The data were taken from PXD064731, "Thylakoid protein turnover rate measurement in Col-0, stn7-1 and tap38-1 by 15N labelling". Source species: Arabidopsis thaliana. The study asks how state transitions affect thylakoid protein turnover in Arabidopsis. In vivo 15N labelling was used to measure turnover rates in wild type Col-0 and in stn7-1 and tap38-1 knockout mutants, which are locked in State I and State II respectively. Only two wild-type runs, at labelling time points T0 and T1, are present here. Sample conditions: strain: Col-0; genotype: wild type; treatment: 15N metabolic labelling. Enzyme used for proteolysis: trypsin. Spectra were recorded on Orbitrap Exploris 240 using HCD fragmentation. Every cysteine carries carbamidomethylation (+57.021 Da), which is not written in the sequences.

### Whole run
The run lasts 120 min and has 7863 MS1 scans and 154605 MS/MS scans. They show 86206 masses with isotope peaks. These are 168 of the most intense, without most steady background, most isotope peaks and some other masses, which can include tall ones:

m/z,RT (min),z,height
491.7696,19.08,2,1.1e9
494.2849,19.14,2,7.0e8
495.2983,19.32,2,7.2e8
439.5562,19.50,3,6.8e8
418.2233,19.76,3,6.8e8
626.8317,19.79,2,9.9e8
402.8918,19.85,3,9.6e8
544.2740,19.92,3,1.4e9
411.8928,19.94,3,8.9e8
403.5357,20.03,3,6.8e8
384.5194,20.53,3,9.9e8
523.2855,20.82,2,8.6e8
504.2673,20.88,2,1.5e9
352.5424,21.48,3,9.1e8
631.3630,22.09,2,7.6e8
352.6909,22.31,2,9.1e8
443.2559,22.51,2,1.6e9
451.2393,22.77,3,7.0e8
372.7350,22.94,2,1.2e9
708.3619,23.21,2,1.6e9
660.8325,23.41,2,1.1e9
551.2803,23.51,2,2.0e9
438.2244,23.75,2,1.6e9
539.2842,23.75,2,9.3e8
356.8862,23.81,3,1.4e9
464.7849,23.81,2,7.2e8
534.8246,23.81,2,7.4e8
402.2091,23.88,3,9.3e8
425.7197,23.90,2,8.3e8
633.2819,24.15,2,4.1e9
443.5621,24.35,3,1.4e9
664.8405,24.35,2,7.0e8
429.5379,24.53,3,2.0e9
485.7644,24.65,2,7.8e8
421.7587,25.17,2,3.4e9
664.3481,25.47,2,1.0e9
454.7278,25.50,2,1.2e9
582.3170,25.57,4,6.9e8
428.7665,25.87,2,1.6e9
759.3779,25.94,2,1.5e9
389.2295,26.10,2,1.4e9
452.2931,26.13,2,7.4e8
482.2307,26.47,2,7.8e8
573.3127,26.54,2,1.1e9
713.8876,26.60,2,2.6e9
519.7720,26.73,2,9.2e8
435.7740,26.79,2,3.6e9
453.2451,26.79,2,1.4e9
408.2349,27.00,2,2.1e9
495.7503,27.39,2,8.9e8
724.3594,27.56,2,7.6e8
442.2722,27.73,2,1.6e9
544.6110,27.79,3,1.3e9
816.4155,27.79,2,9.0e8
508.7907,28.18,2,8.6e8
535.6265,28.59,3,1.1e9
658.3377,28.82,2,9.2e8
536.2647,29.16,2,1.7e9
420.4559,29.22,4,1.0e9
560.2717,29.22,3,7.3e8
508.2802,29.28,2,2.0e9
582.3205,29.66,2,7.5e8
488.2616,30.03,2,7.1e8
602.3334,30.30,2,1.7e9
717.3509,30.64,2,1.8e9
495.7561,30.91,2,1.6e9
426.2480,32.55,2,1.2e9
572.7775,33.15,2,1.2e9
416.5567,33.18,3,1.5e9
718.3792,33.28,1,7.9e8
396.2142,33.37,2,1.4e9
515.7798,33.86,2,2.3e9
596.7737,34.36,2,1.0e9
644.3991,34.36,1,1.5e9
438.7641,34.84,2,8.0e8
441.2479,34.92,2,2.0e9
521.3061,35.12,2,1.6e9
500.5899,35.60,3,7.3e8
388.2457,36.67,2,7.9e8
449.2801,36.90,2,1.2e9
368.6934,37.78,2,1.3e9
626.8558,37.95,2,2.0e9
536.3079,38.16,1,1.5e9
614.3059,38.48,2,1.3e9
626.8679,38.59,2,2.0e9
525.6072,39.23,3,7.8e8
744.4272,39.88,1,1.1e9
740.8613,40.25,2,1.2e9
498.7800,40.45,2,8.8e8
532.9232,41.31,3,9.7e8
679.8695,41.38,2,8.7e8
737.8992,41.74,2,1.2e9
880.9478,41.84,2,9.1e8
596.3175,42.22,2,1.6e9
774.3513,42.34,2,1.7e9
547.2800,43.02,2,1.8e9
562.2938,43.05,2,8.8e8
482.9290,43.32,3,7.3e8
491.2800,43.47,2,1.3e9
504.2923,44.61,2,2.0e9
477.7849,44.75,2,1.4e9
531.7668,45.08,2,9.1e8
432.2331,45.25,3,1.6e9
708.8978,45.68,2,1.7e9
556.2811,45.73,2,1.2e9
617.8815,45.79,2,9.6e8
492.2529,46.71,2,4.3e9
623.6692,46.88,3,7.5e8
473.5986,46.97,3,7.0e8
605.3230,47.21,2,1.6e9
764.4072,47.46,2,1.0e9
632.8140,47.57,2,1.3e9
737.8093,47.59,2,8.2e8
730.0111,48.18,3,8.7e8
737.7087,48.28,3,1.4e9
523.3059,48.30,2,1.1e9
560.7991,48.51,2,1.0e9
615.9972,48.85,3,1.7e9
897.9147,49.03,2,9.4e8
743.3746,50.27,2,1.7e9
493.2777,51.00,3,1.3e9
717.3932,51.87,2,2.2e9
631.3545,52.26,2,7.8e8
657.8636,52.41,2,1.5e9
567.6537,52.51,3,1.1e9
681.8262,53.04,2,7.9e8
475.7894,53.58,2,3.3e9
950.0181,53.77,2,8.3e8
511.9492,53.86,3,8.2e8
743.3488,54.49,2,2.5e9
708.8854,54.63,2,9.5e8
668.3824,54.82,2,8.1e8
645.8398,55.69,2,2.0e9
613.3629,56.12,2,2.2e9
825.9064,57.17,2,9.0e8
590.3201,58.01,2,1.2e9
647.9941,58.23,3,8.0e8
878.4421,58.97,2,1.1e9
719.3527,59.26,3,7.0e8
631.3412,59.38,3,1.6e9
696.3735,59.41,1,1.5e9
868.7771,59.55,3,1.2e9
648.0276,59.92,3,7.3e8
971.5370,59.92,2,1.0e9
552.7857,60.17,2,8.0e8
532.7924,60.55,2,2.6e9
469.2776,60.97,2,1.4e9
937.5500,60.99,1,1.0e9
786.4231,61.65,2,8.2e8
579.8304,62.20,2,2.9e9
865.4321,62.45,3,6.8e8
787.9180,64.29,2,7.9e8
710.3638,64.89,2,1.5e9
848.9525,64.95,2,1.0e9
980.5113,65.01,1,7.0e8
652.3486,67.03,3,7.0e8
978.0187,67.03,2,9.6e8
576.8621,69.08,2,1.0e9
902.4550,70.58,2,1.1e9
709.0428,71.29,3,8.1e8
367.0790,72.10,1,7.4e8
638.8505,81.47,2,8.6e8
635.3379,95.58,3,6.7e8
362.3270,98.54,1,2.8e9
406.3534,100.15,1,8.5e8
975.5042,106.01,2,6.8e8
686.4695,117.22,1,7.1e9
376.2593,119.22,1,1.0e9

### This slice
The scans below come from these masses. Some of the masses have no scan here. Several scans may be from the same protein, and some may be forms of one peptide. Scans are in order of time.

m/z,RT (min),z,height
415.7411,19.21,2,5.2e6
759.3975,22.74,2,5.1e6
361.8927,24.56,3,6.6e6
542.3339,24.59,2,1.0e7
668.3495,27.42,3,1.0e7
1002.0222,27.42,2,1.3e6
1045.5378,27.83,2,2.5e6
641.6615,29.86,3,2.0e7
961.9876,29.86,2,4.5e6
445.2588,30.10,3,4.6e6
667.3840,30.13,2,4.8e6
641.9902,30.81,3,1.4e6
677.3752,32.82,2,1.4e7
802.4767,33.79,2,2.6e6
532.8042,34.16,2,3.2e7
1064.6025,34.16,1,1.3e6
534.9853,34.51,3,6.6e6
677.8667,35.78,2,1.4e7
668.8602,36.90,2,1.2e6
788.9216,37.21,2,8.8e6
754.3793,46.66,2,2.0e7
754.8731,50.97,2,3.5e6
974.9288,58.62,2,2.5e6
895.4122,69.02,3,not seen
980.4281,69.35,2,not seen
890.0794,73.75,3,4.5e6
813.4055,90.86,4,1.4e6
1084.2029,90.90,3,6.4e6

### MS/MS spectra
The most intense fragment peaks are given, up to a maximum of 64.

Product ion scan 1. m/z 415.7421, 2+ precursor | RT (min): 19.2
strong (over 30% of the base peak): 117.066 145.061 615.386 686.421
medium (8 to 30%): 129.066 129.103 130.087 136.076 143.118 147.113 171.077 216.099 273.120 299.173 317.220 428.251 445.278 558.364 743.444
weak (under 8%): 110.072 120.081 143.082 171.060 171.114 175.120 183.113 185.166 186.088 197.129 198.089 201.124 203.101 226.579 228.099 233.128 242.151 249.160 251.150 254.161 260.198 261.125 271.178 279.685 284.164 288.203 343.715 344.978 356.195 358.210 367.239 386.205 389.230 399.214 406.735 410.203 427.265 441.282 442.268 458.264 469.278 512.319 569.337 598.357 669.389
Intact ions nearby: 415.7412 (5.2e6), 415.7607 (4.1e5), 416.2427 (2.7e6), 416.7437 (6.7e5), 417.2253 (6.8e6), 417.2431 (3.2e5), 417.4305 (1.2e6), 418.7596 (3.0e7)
Matched peaks: b2 = 145.061, y6 = 615.386, a2 = 117.066, y7 = 686.421, y3 = 317.220, y1 = 147.113, y1-H2O = 129.103, y8 = 743.444, y4 = 445.278, b3 = 216.099, y4-NH3 = 428.251, y1-NH3 = 130.087, internal-GA = 129.066, y5 = 558.364, internal-GIQ = 299.173, b4 = 273.120, internal-GI-CO = 143.118, internal-GIQG = 356.195, y4-H2O = 427.265, y2 = 260.198, a5 = 358.210, internal-QG = 186.088, internal-IQ = 242.151, b3-H2O = 198.089, y7^2+ = 343.715, internal-GI = 171.114, precursor-H2O^2+ = 406.735, y5^2+ = 279.685, y6-NH3 = 598.357, b5 = 386.205, y7-NH3 = 669.389
Peptide candidates:
  SGAGIQGLK | 0.99

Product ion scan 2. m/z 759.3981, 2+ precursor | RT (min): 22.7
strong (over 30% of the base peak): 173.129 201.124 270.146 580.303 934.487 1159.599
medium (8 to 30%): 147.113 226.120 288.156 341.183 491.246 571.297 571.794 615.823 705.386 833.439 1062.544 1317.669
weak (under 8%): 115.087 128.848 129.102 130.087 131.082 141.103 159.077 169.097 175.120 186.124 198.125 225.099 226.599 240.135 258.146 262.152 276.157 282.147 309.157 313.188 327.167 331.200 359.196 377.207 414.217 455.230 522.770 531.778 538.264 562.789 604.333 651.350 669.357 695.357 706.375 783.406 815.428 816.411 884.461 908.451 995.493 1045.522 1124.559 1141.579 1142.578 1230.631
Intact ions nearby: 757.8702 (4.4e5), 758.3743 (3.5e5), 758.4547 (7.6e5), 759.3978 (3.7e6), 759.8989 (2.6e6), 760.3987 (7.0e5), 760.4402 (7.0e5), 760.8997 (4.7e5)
Matched peaks: a2 = 173.129, y10 = 1159.599, y10^2+ = 580.303, b2 = 201.124, b3-H2O = 270.146, y8 = 934.487, b3 = 288.156, internal-PQ = 226.120, b4-H2O = 341.183, y12 = 1317.669, y10-NH3^2+ = 571.794, y10-H2O^2+ = 571.297, y6 = 705.386, y4 = 491.246, y9 = 1062.544, y1 = 147.113, y11^2+ = 615.823, y7 = 833.439, y1-H2O = 129.102, y5 = 604.333, y10-NH3 = 1142.578, y11 = 1230.631, internal-PQT = 327.167, y3 = 377.207, b11 = 1141.579, internal-PQTQ = 455.230, b4 = 359.196, internal-SA-CO = 131.082, internal-PQ-CO = 198.125, y1-NH3 = 130.087, y9-NH3 = 1045.522, internal-SA = 159.077, y7-NH3 = 816.411, internal-AP-CO = 141.103, internal-PQTQTI = 669.357, y2 = 276.157, y2-H2O = 258.146, y9^2+ = 531.778, y9-H2O^2+ = 522.770, b11-NH3 = 1124.559, internal-PQT-H2O = 309.157, a4 = 331.200, y7-H2O = 815.428, internal-AP = 169.097
Peptide candidates:
  SISAPQTQTINTEK | 0.99

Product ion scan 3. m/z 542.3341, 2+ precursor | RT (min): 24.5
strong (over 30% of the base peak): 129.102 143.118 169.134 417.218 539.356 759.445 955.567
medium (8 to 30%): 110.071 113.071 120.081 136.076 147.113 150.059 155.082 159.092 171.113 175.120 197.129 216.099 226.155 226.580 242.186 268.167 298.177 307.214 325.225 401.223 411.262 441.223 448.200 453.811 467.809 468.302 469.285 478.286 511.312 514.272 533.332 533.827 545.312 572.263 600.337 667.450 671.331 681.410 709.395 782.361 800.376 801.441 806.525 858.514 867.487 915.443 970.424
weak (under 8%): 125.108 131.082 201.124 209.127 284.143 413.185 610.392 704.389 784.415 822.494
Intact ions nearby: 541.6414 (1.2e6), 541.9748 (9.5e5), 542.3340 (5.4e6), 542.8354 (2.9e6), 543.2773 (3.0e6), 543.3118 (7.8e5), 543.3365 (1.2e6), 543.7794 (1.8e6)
Matched peaks: y9 = 955.567, y7 = 759.445, y4 = 417.218, b5 = 539.356, y8 = 858.514, y9^2+ = 478.286, b2 = 226.155, internal-PVT = 298.177, y5 = 545.312, precursor-H2O^2+ = 533.332, y1 = 150.059, b9^2+ = 467.809, internal-PVTL = 411.262, b3-H2O = 307.214, b3 = 325.225, internal-PGI = 268.167, b6 = 667.450, y9-H2O^2+ = 469.285, b2-NH3 = 209.127
Peptide candidates:
  KPVTLKPGIM | 0.99

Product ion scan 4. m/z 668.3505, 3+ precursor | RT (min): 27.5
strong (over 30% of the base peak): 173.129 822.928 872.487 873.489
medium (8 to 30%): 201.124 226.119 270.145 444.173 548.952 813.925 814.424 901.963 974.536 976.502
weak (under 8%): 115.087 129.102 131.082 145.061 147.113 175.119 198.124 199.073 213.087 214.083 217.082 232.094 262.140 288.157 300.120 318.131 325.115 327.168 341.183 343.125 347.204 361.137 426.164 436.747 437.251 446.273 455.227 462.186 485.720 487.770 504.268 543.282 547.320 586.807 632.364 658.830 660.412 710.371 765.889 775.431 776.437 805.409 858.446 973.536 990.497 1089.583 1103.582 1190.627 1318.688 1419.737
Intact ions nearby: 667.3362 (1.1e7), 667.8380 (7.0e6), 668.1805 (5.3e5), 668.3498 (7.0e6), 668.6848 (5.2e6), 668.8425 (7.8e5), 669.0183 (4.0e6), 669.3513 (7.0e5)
Against scan 2, this peptide measures about 485.25 Da heavier. Recurring here: scan 2's b2, b3 and y1. Shifted by that mass: that scan's y4 to 976.502 (y8 here), y5 to 1089.583 (y9 here), y6 to 1190.627 (y10 here), y7 to 1318.688 (y11 here), y8 to 1419.737 (y12 here).
Matched peaks: a2 = 173.129, y14^2+ = 822.928, b2 = 201.124, internal-PQ = 226.119, y16^2+ = 901.963, b3-H2O = 270.145, y14-H2O^2+ 13C = 814.424, y8 = 976.502, y14-H2O^2+ = 813.925, y12 = 1419.737, y2 = 262.140, y10 = 1190.627, b3 = 288.157, b4-H2O = 341.183, y1 = 147.113, y1-H2O = 129.102, internal-PQT = 327.168, y15^2+ = 858.446, y9 = 1089.583, y12^2+ = 710.371, y13-NH3^2+ = 765.889, y5 = 632.364, y11 = 1318.688, y4 = 504.268, internal-PQ-CO = 198.124, internal-PQTQ = 455.227
Peptide candidates:
  SISAPQTQTINTEKLEDK | 0.99

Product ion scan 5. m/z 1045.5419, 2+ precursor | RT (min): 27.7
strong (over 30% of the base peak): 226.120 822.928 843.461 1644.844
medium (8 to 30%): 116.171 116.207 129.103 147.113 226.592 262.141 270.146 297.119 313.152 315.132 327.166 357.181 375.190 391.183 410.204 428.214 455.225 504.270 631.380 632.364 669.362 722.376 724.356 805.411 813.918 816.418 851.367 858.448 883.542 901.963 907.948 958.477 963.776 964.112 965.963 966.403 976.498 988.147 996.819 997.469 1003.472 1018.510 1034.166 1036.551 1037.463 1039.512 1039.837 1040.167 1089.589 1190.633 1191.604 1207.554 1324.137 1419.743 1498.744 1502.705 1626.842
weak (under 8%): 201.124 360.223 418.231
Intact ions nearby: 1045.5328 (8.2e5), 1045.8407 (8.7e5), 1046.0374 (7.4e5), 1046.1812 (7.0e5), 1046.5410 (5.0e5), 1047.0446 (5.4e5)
Against scan 4, the neutral mass is about 87.04 Da heavier. Recurring here: scan 4's y5, y8, y9, y10, y12, y14^2+, y15^2+ and y16^2+. Shifted by that mass: scan 4's b3 to 375.190 (b4 here).
Matched peaks: y14^2+ = 822.928, y14 = 1644.844, internal-PQ = 226.120, b4-H2O = 357.181, y8 = 976.498, b5-H2O = 428.214, y12 = 1419.743, y1 = 147.113, b3-H2O = 270.146, y15^2+ = 858.448, y10 = 1190.633, b4 = 375.190, y1-H2O = 129.103, y14-H2O^2+ = 813.918, y16^2+ = 901.963, internal-PQTQ = 455.225, y2 = 262.141, y9 = 1089.589, internal-PQTQTI = 669.362, y14-H2O = 1626.842, internal-PQT = 327.166, y4 = 504.270, y5 = 632.364, y3 = 391.183, internal-SI = 201.124
Peptide candidates:
  SSISAPQTQTINTEKLEDK | 0.99

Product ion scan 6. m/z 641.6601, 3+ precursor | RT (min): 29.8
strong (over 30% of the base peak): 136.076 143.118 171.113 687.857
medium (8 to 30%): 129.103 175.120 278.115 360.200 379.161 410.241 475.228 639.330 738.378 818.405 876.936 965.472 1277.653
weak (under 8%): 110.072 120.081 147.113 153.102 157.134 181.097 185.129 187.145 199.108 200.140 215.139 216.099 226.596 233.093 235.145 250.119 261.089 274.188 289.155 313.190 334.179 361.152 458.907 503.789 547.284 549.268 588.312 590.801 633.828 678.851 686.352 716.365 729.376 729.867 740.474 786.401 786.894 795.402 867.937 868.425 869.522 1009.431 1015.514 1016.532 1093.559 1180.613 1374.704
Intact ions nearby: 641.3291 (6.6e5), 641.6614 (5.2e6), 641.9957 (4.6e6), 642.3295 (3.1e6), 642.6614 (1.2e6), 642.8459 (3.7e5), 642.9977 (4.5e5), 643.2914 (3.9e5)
Matched peaks: y12^2+ = 687.857, a2 = 143.118, imm(Y) = 136.076, b2 = 171.113, y3 = 360.200, internal-YN = 278.115, y11^2+ = 639.330, y8 = 965.472, y11 = 1277.653, y15^2+ = 876.936, y4 = 475.228, y13^2+ = 738.378, y7 = 818.405, internal-PPSK = 410.241, y1 = 175.120, internal-YNT = 379.161, internal-NT = 216.099, y14^2+ = 795.402, y14-NH3^2+ = 786.894, y5 = 588.312, imm(F) = 120.081, y12 = 1374.704, y15-NH3^2+ = 868.425, y12-H2O^2+ = 678.851, internal-PSK = 313.190, internal-TI-CO = 187.145, internal-TP-H2O = 181.097, y13-H2O^2+ = 729.376, y14-H2O^2+ = 786.401, internal-YNT-H2O = 361.152, internal-TP = 199.108, y13-NH3^2+ = 729.867, internal-YN-CO = 250.119, b5 = 549.268, b3 = 334.179, y10^2+ = 590.801, b2-H2O = 153.102, y9 = 1093.559, internal-TI = 215.139, b13-NH3^2+ = 716.365, internal-PPSKFE = 686.352, y9^2+ = 547.284
Peptide candidates:
  AVYNTPPSKFETIDQGR | 0.99

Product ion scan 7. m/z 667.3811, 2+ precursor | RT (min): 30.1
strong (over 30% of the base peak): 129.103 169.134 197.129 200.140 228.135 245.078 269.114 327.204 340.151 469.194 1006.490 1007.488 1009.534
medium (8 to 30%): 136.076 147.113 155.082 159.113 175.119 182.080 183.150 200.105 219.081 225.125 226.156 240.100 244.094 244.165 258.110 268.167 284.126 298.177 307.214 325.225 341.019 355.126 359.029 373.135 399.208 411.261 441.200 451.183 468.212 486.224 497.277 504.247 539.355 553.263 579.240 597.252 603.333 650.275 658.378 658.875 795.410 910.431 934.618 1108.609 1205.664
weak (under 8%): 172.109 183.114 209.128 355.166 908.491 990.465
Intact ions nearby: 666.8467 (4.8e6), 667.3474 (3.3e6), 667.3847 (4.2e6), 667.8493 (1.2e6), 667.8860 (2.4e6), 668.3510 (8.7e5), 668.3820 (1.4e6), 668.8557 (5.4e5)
Compared with scan 3, this peptide measures about 250.09 Da heavier. Shared peaks include scan 3's b2, b3 and b5. Moved by the same mass, divided by the ion's charge: scan 3's y5 to 795.410 (y7 here), y7 to 1009.534 (y9 here), y8 to 1108.609 (y10 here), y9 to 1205.664 (y11 here), y9^2+ to 603.333 (y11^2+ here).
Matched peaks: y2 = 269.114, y9 = 1009.534, y11 = 1205.664, b5 = 539.355, internal-PGI = 268.167, b2 = 226.156, precursor-NH3^2+ = 658.875, b3-H2O = 307.214, y10 = 1108.609, y1 = 182.080, imm(Y) = 136.076, precursor-H2O^2+ = 658.378, b3 = 325.225, y7 = 795.410, internal-PVT = 298.177, b8^2+ = 411.261, internal-PGIM = 399.208, y11^2+ = 603.333, b9 = 934.618, y8 = 908.491, b2-NH3 = 209.128
Peptide candidates:
  KPVTLKPGIMSY | 0.99

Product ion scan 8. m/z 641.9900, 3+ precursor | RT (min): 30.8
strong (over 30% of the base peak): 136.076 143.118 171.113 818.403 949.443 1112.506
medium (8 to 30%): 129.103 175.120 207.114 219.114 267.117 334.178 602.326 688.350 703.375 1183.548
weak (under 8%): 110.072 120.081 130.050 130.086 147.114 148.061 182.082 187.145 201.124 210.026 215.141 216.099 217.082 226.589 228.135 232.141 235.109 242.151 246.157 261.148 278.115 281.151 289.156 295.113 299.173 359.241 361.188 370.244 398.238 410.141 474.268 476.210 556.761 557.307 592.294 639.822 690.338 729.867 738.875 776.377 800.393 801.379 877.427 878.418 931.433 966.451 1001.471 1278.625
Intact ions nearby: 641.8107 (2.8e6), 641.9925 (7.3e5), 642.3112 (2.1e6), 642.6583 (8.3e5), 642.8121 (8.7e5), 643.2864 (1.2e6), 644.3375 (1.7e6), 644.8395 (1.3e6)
Relative to scan 6, this peptide measures about 0.99 Da heavier. Recurring here: scan 6's b2, b3 and y1. Shifted by that mass, divided by the ion's charge: scan 6's y3 to 361.188, y4 to 476.210, y8 to 966.451, y11 to 1278.625, y11^2+ to 639.822.
Matched peaks: imm(Y) = 136.076, y8-NH3 = 949.443, a2 = 143.118, b2 = 171.113, y12^2+ = 688.350, b3 = 334.178, y1 = 175.120, y15^2+ = 877.427, imm(F) = 120.081, y7-H2O = 801.379, internal-PPSKF = 557.307, internal-TI = 215.141, internal-YN = 278.115, internal-TI-CO = 187.145, y8 = 966.451, y3 = 361.188, y13^2+ = 738.875, y11 = 1278.625, y2 = 232.141, internal-NT = 216.099, y11^2+ = 639.822, y4 = 476.210, y6 = 690.338, y13-H2O^2+ = 729.867
Peptide candidates:
  AVYNTPPSKFETIDQ(+0.98)GR | 0.98

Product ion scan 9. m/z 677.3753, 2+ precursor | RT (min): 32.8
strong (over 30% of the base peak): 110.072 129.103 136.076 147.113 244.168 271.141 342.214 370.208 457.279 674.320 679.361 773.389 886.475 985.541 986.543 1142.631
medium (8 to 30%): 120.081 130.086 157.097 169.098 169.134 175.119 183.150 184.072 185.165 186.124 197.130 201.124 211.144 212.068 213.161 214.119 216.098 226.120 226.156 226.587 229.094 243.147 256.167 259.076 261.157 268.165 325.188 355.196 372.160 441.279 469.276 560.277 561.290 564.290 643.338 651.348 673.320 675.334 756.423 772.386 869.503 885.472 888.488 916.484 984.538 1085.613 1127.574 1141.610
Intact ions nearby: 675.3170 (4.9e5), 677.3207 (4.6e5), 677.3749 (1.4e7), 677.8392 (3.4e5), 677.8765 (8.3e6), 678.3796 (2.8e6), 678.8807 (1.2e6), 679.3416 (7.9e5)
Matched peaks: b4 = 271.141, y1-H2O = 129.103, a5 = 342.214, y2 = 244.168, b5 = 370.208, y1 = 147.113, b3 = 214.119, y8 = 885.472, y9 = 984.538, y7 = 772.386, a4 = 243.147, internal-VGV = 256.167, y6 = 673.320, a3 = 186.124, y3-H2O = 355.196, y1-NH3 = 130.086, b6 = 469.276, y2-H2O = 226.156
Peptide candidates:
  GGVGVVIVNGEEPK | 0.99

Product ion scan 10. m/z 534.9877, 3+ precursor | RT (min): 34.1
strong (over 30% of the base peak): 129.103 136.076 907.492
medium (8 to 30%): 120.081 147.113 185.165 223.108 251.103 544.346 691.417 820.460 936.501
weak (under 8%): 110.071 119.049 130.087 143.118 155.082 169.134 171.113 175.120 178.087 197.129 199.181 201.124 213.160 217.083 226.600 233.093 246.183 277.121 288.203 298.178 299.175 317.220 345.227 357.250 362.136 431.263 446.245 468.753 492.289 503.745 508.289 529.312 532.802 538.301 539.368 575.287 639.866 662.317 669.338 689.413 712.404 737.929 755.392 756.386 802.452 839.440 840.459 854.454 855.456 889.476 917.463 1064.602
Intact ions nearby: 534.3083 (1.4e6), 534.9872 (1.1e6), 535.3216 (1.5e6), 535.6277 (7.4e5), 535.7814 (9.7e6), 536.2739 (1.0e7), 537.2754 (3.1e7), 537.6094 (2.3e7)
Relative to scan 7, this peptide measures about 269.19 Da heavier. Moved by the same mass, divided by the ion's charge: scan 7's y2 to 538.301 (y4 here), y7 to 1064.602 (y9 here), y11^2+ to 737.929 (y13^2+ here).
Matched peaks: imm(Y) = 136.076, y8 = 936.501, y1 = 175.120, y13^2+ = 737.929, y5 = 669.338, internal-PVT = 298.178, y4 = 538.301, y7 = 839.440, y2 = 288.203, y8^2+ = 468.753, y11^2+ = 639.866, y9 = 1064.602, precursor-NH3^3+ = 529.312, y9^2+ = 532.802, y13^3+ = 492.289
Peptide candidates:
  KPVTLKPGIMSYLR | 0.99
Looks chimeric with: YSEFLNAVK, 2+, precursor 535.78. Ions: y1 = 147.113, y2 = 246.183, b2 = 251.103, y3 = 317.220, y4 = 431.263, y5 = 544.346, y6 = 691.417, y7 = 820.460, y8 = 907.492

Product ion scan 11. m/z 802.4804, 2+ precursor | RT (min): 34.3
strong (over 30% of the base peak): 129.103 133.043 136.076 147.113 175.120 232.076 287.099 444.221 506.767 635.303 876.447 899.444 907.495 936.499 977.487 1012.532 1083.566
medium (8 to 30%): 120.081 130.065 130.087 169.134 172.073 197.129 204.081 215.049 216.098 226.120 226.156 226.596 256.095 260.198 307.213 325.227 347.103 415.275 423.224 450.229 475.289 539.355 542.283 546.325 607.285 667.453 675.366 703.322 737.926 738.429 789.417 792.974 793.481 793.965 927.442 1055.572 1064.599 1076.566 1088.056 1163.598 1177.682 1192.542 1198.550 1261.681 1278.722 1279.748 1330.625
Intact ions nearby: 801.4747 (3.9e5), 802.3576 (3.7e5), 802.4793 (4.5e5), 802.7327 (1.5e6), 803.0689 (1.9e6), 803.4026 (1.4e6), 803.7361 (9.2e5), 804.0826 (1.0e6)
Matched peaks: y8 = 936.499, y1 = 175.120, imm(Y) = 136.076, precursor-H2O^2+ 13C = 793.481, b5 = 539.355, y11 = 1278.722, b6 = 667.453, y9 = 1064.599, precursor-H2O^2+ = 792.974, b3-H2O = 307.213, b3 = 325.227, y13^2+ 13C = 738.429, y10 = 1177.682, y13^2+ = 737.926, b2 = 226.156
Peptide candidates:
  KPVTLKPGIMSYLR with an M+1 precursor | 0.99

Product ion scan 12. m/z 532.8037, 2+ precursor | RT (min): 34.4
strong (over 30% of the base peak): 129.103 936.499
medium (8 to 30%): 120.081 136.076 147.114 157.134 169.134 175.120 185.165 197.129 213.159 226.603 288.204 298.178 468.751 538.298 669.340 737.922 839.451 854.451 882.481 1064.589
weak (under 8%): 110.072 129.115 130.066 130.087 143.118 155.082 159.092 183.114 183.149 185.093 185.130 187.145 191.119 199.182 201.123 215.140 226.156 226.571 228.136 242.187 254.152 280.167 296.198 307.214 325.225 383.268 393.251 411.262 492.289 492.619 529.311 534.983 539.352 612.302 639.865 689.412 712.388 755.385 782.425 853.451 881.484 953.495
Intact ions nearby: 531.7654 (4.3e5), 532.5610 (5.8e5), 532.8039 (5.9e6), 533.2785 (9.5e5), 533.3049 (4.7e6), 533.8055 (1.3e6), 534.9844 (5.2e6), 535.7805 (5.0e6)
Relative to scan 10, this peptide measures about 538.35 Da lighter. The peaks in common include scan 10's y1, y2, y4, y5, y7, y8 and y8^2+.
Matched peaks: y8 = 936.499, y5 = 669.340, imm(Y) = 136.076, y1 = 175.120, y7 = 839.451, y2 = 288.204, y4 = 538.298, precursor = 1064.589, y8^2+ = 468.751, b2 = 226.156, y6 = 782.425, imm(R) = 129.115
Peptide candidates:
  KPGIMSYLR | 0.99

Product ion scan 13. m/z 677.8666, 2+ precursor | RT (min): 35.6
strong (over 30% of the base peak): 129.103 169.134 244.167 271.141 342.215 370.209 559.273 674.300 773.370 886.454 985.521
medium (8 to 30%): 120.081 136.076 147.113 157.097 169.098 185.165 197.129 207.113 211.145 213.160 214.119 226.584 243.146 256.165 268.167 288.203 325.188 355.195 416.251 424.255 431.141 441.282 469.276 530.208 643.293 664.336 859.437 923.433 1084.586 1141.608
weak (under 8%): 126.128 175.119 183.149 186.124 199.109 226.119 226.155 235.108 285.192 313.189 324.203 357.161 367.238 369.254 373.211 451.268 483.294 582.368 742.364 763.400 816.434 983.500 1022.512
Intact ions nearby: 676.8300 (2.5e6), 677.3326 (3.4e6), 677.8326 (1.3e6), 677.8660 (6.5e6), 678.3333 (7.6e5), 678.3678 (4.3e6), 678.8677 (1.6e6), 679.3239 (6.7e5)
Relative to scan 9, this peptide measures about 0.98 Da heavier. Shared peaks include that scan's b3, b4, b5, b6, y1 and y2. Moved by the same mass: that scan's y6 to 674.300, y7 to 773.370, y8 to 886.454, y9 to 985.521.
Matched peaks: y9 = 985.521, y8 = 886.454, y7 = 773.370, y6 = 674.300, b4 = 271.141, a5 = 342.215, y2 = 244.167, b5 = 370.209, y5 = 559.273, y1-H2O = 129.103, a6 = 441.282, b6 = 469.276, internal-VGV = 256.165, a4 = 243.146, b3 = 214.119, y11 = 1141.608, y10 = 1084.586, y3-H2O = 355.195, internal-GV = 157.097, internal-VI-CO = 185.165, y1 = 147.113, internal-N(+0.98)GEE = 431.141, internal-VI = 213.160, a3 = 186.124, y3 = 373.211, b6-H2O = 451.268, y2-H2O = 226.155, internal-GVGV = 313.189, internal-GVVI = 369.254, b7 = 582.368
Peptide candidates:
  GGVGVVIVN(+0.98)GEEPK | 0.99

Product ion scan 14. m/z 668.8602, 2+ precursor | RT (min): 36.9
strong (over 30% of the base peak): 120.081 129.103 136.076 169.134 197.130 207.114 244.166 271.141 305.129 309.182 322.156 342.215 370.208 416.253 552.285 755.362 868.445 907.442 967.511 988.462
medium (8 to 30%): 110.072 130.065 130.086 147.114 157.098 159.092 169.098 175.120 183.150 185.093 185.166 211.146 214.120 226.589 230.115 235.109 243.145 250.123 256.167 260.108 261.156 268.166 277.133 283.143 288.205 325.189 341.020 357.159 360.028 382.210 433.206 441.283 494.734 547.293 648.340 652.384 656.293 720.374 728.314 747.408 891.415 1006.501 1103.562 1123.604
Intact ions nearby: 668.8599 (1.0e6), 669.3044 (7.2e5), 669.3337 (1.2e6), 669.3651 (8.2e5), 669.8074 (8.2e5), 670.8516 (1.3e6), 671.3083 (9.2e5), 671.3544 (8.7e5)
Compared with scan 9, this peptide measures about 17.03 Da lighter. Recurring here: that scan's b3, b4, b5, y1 and y2. Moved by the same mass: scan 9's y6 to 656.293, y7 to 755.362, y8 to 868.445, y9 to 967.511.
Matched peaks: y9 = 967.511, y8 = 868.445, b4 = 271.141, a5 = 342.215, y1-H2O = 129.103, y7 = 755.362, y2 = 244.166, b5 = 370.208, y11 = 1123.604, y1 = 147.114, y6 = 656.293, a4 = 243.145, b3 = 214.120, y1-NH3 = 130.086, internal-VGV = 256.167
Peptide candidates:
  GGVGVVIVN(-17.03)GEEPK | 0.70

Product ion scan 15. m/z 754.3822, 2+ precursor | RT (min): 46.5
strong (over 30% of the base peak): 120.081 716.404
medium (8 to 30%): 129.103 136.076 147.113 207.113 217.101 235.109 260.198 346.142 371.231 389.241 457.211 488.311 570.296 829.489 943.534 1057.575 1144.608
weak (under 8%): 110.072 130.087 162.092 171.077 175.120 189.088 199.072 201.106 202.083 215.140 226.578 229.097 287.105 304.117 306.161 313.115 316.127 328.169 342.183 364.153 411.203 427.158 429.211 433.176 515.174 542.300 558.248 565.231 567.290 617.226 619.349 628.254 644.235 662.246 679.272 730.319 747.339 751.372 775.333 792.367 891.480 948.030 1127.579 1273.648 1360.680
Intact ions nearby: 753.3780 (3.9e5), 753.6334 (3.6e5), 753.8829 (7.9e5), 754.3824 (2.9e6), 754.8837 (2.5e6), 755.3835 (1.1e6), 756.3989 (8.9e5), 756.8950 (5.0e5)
Matched peaks: y6 = 716.404, imm(F) = 120.081, a2 = 207.113, b2-H2O = 217.101, internal-PMVE = 457.211, b2 = 235.109, y10 = 1144.608, y1 = 147.113, y7 = 829.489, y1-H2O = 129.103, y2 = 260.198, y3 = 389.241, internal-PMVEL = 570.296, y3-H2O = 371.231, b3-H2O = 346.142, y8 = 943.534, y4 = 488.311, y9 = 1057.575, internal-PMV = 328.169, b6-NH3 = 662.246, y1-NH3 = 130.087, internal-SN = 202.083, internal-SNNI = 429.211, y5 = 619.349, internal-SNN = 316.127, b6 = 679.272, y11 = 1273.648, b7-NH3 = 775.333, b4-H2O = 433.176, internal-SES = 304.117, y12 = 1360.680, internal-IPM = 342.183, y10-NH3 = 1127.579, b5 = 565.231, b3 = 364.153
Peptide candidates:
  FSESNNIPMVELK | 0.99

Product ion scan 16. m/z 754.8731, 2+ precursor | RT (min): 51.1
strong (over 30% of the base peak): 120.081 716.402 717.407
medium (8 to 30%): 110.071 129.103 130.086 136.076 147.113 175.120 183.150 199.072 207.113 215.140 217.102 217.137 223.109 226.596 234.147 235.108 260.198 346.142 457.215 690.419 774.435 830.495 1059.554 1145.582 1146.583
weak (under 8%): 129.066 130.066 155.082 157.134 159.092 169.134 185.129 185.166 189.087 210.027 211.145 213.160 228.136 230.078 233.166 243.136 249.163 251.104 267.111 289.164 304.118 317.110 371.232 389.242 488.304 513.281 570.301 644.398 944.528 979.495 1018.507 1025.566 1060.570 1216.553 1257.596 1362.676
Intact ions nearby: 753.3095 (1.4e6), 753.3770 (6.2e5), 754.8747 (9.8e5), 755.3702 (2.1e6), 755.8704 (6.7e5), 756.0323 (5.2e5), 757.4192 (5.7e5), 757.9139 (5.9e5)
Compared with scan 15, the neutral mass is about 0.98 Da heavier. Recurring here: scan 15's b2, y1, y2, y3, y4 and y6. Shifted by that mass: scan 15's y8 to 944.528, y10 to 1145.582.
Matched peaks: imm(F) = 120.081, y6 = 716.402, a2 = 207.113, y1-H2O = 129.103, y1 = 147.113, b2 = 235.108, internal-N(+0.98)IPM = 457.215, b3-H2O = 346.142, y2 = 260.198, y1-NH3 = 130.086, y10 = 1145.582, y3 = 389.242, internal-PMVEL = 570.301, y3-H2O = 371.232, y4 = 488.304, internal-SNN(+0.98) = 317.110, y11-NH3 = 1257.596, y8 = 944.528
Peptide candidates:
  FSESNN(+0.98)IPMVELK | 0.80
  FSESN(+0.98)NIPMVELK | 0.20

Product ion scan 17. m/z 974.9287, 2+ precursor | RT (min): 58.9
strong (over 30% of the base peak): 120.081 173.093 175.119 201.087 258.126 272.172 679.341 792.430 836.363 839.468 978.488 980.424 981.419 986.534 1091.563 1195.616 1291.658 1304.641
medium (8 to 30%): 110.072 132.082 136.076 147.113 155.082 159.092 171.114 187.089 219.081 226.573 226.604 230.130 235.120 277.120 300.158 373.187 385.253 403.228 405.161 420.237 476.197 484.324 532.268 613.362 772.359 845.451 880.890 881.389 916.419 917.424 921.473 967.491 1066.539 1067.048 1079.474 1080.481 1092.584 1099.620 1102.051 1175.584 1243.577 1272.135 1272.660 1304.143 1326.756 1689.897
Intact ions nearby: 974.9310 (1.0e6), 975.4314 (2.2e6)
Matched peaks: imm(F) = 120.081, y9 13C = 981.419, y9 = 980.424, y7 = 836.363, y10 13C = 1080.481, y10 = 1079.474, y9-CH4SO = 916.419, imm(Y) = 136.076, imm(W) = 159.092, b2 = 171.114, y1 = 147.113
Peptide candidates:
  IGFEEMYVGSPGSM(+15.99)WDK | 0.90

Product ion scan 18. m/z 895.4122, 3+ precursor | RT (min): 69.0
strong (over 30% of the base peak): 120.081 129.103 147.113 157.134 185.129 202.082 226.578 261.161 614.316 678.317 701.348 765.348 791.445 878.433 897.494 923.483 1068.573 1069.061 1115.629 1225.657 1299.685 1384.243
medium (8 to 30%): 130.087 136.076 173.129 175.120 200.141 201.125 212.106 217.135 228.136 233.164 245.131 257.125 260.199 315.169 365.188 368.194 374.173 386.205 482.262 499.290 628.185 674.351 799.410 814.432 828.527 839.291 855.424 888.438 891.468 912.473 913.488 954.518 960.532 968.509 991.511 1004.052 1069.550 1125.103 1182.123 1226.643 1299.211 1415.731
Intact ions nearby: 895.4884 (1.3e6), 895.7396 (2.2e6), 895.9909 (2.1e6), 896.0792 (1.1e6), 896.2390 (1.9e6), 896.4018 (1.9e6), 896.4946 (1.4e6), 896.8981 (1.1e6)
Matched peaks: imm(F) = 120.081, y7 = 765.348, y6 = 678.317, y17^2+ = 923.483, y8 = 878.433, y7-CH4SO = 701.348, y6-CH4SO = 614.316, y1 = 147.113, y1-H2O = 129.103, imm(Y) = 136.076, y7-H2O^2+ = 374.173, y9 = 991.511, internal-PPLSS = 482.262, y1-NH3 = 130.087, y8-CH4SO = 814.432, y17-CH4SO^2+ = 891.468, b7 = 839.291, b5 = 628.185, y3 = 365.188
Peptide candidates:
  GCSYCPNPPLSSPFELLSPSEAM(+15.99)K | 0.90

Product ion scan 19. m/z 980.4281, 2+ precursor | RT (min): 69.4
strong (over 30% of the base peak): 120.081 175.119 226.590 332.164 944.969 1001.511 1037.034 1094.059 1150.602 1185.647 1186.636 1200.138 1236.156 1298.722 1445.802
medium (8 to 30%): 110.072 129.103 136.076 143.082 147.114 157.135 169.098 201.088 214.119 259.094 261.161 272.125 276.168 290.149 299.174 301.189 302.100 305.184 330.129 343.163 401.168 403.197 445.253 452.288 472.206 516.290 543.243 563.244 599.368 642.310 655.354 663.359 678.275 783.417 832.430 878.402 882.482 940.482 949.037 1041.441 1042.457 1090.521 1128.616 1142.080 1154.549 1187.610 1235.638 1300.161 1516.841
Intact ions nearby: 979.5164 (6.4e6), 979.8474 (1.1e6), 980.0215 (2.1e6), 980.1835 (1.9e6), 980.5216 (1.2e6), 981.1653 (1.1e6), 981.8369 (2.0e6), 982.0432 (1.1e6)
Matched peaks: y1 = 175.119, imm(F) = 120.081, y10 = 1154.549, imm(Y) = 136.076, y9 = 1041.441, y8 = 878.402, b3 = 302.100, y5 = 563.244, y6 = 678.275
Peptide candidates:
  DEGFEEVLYTVDGDESR | 0.90

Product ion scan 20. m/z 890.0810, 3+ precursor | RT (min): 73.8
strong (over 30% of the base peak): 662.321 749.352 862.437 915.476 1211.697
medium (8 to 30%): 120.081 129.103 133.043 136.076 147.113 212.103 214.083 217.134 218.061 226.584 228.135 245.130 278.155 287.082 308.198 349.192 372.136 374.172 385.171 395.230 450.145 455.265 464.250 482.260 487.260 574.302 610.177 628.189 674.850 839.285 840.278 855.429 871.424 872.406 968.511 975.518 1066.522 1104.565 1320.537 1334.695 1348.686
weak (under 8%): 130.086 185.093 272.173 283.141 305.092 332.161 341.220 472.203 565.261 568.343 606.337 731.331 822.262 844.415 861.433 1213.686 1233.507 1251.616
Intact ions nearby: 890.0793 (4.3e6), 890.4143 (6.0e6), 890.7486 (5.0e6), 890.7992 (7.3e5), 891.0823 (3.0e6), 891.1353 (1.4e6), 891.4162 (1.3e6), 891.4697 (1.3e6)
Relative to scan 18, this peptide measures about 15.99 Da lighter. Shared peaks include that scan's b5, b7 and y1. Moved by the same mass: that scan's y3 to 349.192, y6 to 662.321, y7 to 749.352, y8 to 862.437, y9 to 975.518.
Matched peaks: y7 = 749.352, y6 = 662.321, y8 = 862.437, y17^2+ = 915.476, y9 = 975.518, internal-PFE = 374.172, imm(F) = 120.081, b7 = 839.285, internal-PF-CO = 217.134, y10 = 1104.565, y12 = 1348.686, internal-PF = 245.130, internal-PN = 212.103, y1 = 147.113, imm(Y) = 136.076, imm(C(cam)) = 133.043, y3 = 349.192, b12 = 1320.537, b5 = 628.189, y12^2+ = 674.850, y1-H2O = 129.103, internal-PSEA = 385.171, b4-H2O = 450.145, internal-PPL = 308.198, b3-H2O = 287.082, internal-PFEL = 487.260, internal-PPLSS = 482.260, internal-CPN = 372.136, y2 = 278.155, b2 = 218.061, b5-H2O = 610.177, internal-PPLS = 395.230, b7-NH3 = 822.262, b3 = 305.092, internal-SP = 185.093, y5^2+ = 283.141, y1-NH3 = 130.086, internal-SPF = 332.161, b11 = 1233.507
Peptide candidates:
  GCSYCPNPPLSSPFELLSPSEAMK | 0.99

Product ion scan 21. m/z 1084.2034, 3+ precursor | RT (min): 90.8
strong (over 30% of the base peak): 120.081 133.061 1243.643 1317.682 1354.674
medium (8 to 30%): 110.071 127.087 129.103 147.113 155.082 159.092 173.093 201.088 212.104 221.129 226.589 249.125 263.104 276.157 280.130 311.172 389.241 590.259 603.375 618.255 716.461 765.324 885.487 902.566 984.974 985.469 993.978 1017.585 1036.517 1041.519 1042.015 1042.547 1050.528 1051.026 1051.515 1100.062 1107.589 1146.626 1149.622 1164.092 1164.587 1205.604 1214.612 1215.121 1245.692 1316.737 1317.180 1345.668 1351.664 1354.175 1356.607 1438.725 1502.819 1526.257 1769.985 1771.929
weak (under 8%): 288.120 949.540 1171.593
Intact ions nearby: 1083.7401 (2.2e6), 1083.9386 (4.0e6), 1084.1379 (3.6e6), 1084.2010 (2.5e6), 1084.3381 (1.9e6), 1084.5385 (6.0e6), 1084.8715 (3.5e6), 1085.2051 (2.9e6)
Matched peaks: imm(F) = 120.081, y24^2+ 13C = 1317.682, y23^2+ = 1243.643, y24^2+ = 1317.180, b2 = 201.088, imm(W) = 159.092, y10 = 1146.626, y22^2+ = 1215.121, y1-H2O = 129.103, a6 = 590.259, a2 = 173.093, y11 = 1245.692, internal-PG = 155.082, b6 = 618.255, y16 = 1769.985, y5 = 603.375, y13 = 1502.819, internal-PG-CO = 127.087, y9 = 1017.585, y12 = 1316.737, b7 = 765.324, y3 = 389.241, y8 = 902.566, y2 = 276.157, y6 = 716.461, y26^2+ = 1438.725, y1 = 147.113, y16^2+ = 885.487, b3 = 288.120, y17^2+ = 949.540
Peptide candidates:
  AESSGWFGSEEGEKPGIWAVEDSVITLLEK | 0.99

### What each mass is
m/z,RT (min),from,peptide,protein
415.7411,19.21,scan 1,SGAGIQGLK,PNSB2
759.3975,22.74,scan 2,SISAPQTQTINTEK,PNSB2
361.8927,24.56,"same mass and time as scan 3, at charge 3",KPVTLKPGIM,PNSB2
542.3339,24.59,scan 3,KPVTLKPGIM,PNSB2
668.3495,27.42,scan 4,SISAPQTQTINTEKLEDK,PNSB2
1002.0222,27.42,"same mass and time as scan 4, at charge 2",SISAPQTQTINTEKLEDK,PNSB2
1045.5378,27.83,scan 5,SSISAPQTQTINTEKLEDK,PNSB2
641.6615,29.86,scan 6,AVYNTPPSKFETIDQGR,PNSB2
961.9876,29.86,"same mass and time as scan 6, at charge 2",AVYNTPPSKFETIDQGR,PNSB2
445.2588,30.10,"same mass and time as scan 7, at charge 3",KPVTLKPGIMSY,PNSB2
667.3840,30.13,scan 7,KPVTLKPGIMSY,PNSB2
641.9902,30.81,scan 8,AVYNTPPSKFETIDQ(+0.98)GR,PNSB2
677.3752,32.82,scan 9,GGVGVVIVNGEEPK,PNSB2
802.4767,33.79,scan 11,KPVTLKPGIMSYLR with an M+1 precursor,PNSB2
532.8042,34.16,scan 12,KPGIMSYLR,PNSB2
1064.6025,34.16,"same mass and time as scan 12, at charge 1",KPGIMSYLR,PNSB2
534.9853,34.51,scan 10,KPVTLKPGIMSYLR,PNSB2
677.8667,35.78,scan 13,GGVGVVIVN(+0.98)GEEPK,PNSB2
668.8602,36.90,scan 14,GGVGVVIVN(-17.03)GEEPK (uncertain),"PNSB2, if the peptide is right"
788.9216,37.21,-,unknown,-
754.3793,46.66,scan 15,FSESNNIPMVELK,PNSB2
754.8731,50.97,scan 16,FSESNN(+0.98)IPMVELK (site uncertain),PNSB2
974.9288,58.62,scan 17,IGFEEMYVGSPGSM(+15.99)WDK,PNSB2
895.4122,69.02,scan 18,GCSYCPNPPLSSPFELLSPSEAM(+15.99)K,PNSB2
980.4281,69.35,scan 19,DEGFEEVLYTVDGDESR,PNSB2
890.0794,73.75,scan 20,GCSYCPNPPLSSPFELLSPSEAMK,PNSB2
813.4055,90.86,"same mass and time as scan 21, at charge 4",AESSGWFGSEEGEKPGIWAVEDSVITLLEK,PNSB2
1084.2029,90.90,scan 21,AESSGWFGSEEGEKPGIWAVEDSVITLLEK,PNSB2

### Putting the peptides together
- Scans 1, 2, 3, 4, 5, 6, 7, 8, 9, 10, 11, 12, 13, 15, 16, 17, 18, 19, 20 and 21: 15 peptides of Photosynthetic NDH subunit of subcomplex B 2, chloroplastic (PNSB2, Q94AQ8). These scans cover residues 18-36, 44-56, 83-113, 173-186, 191-253, 269-285 and 294-310 of its 348 residues. Scan 14 may belong here too.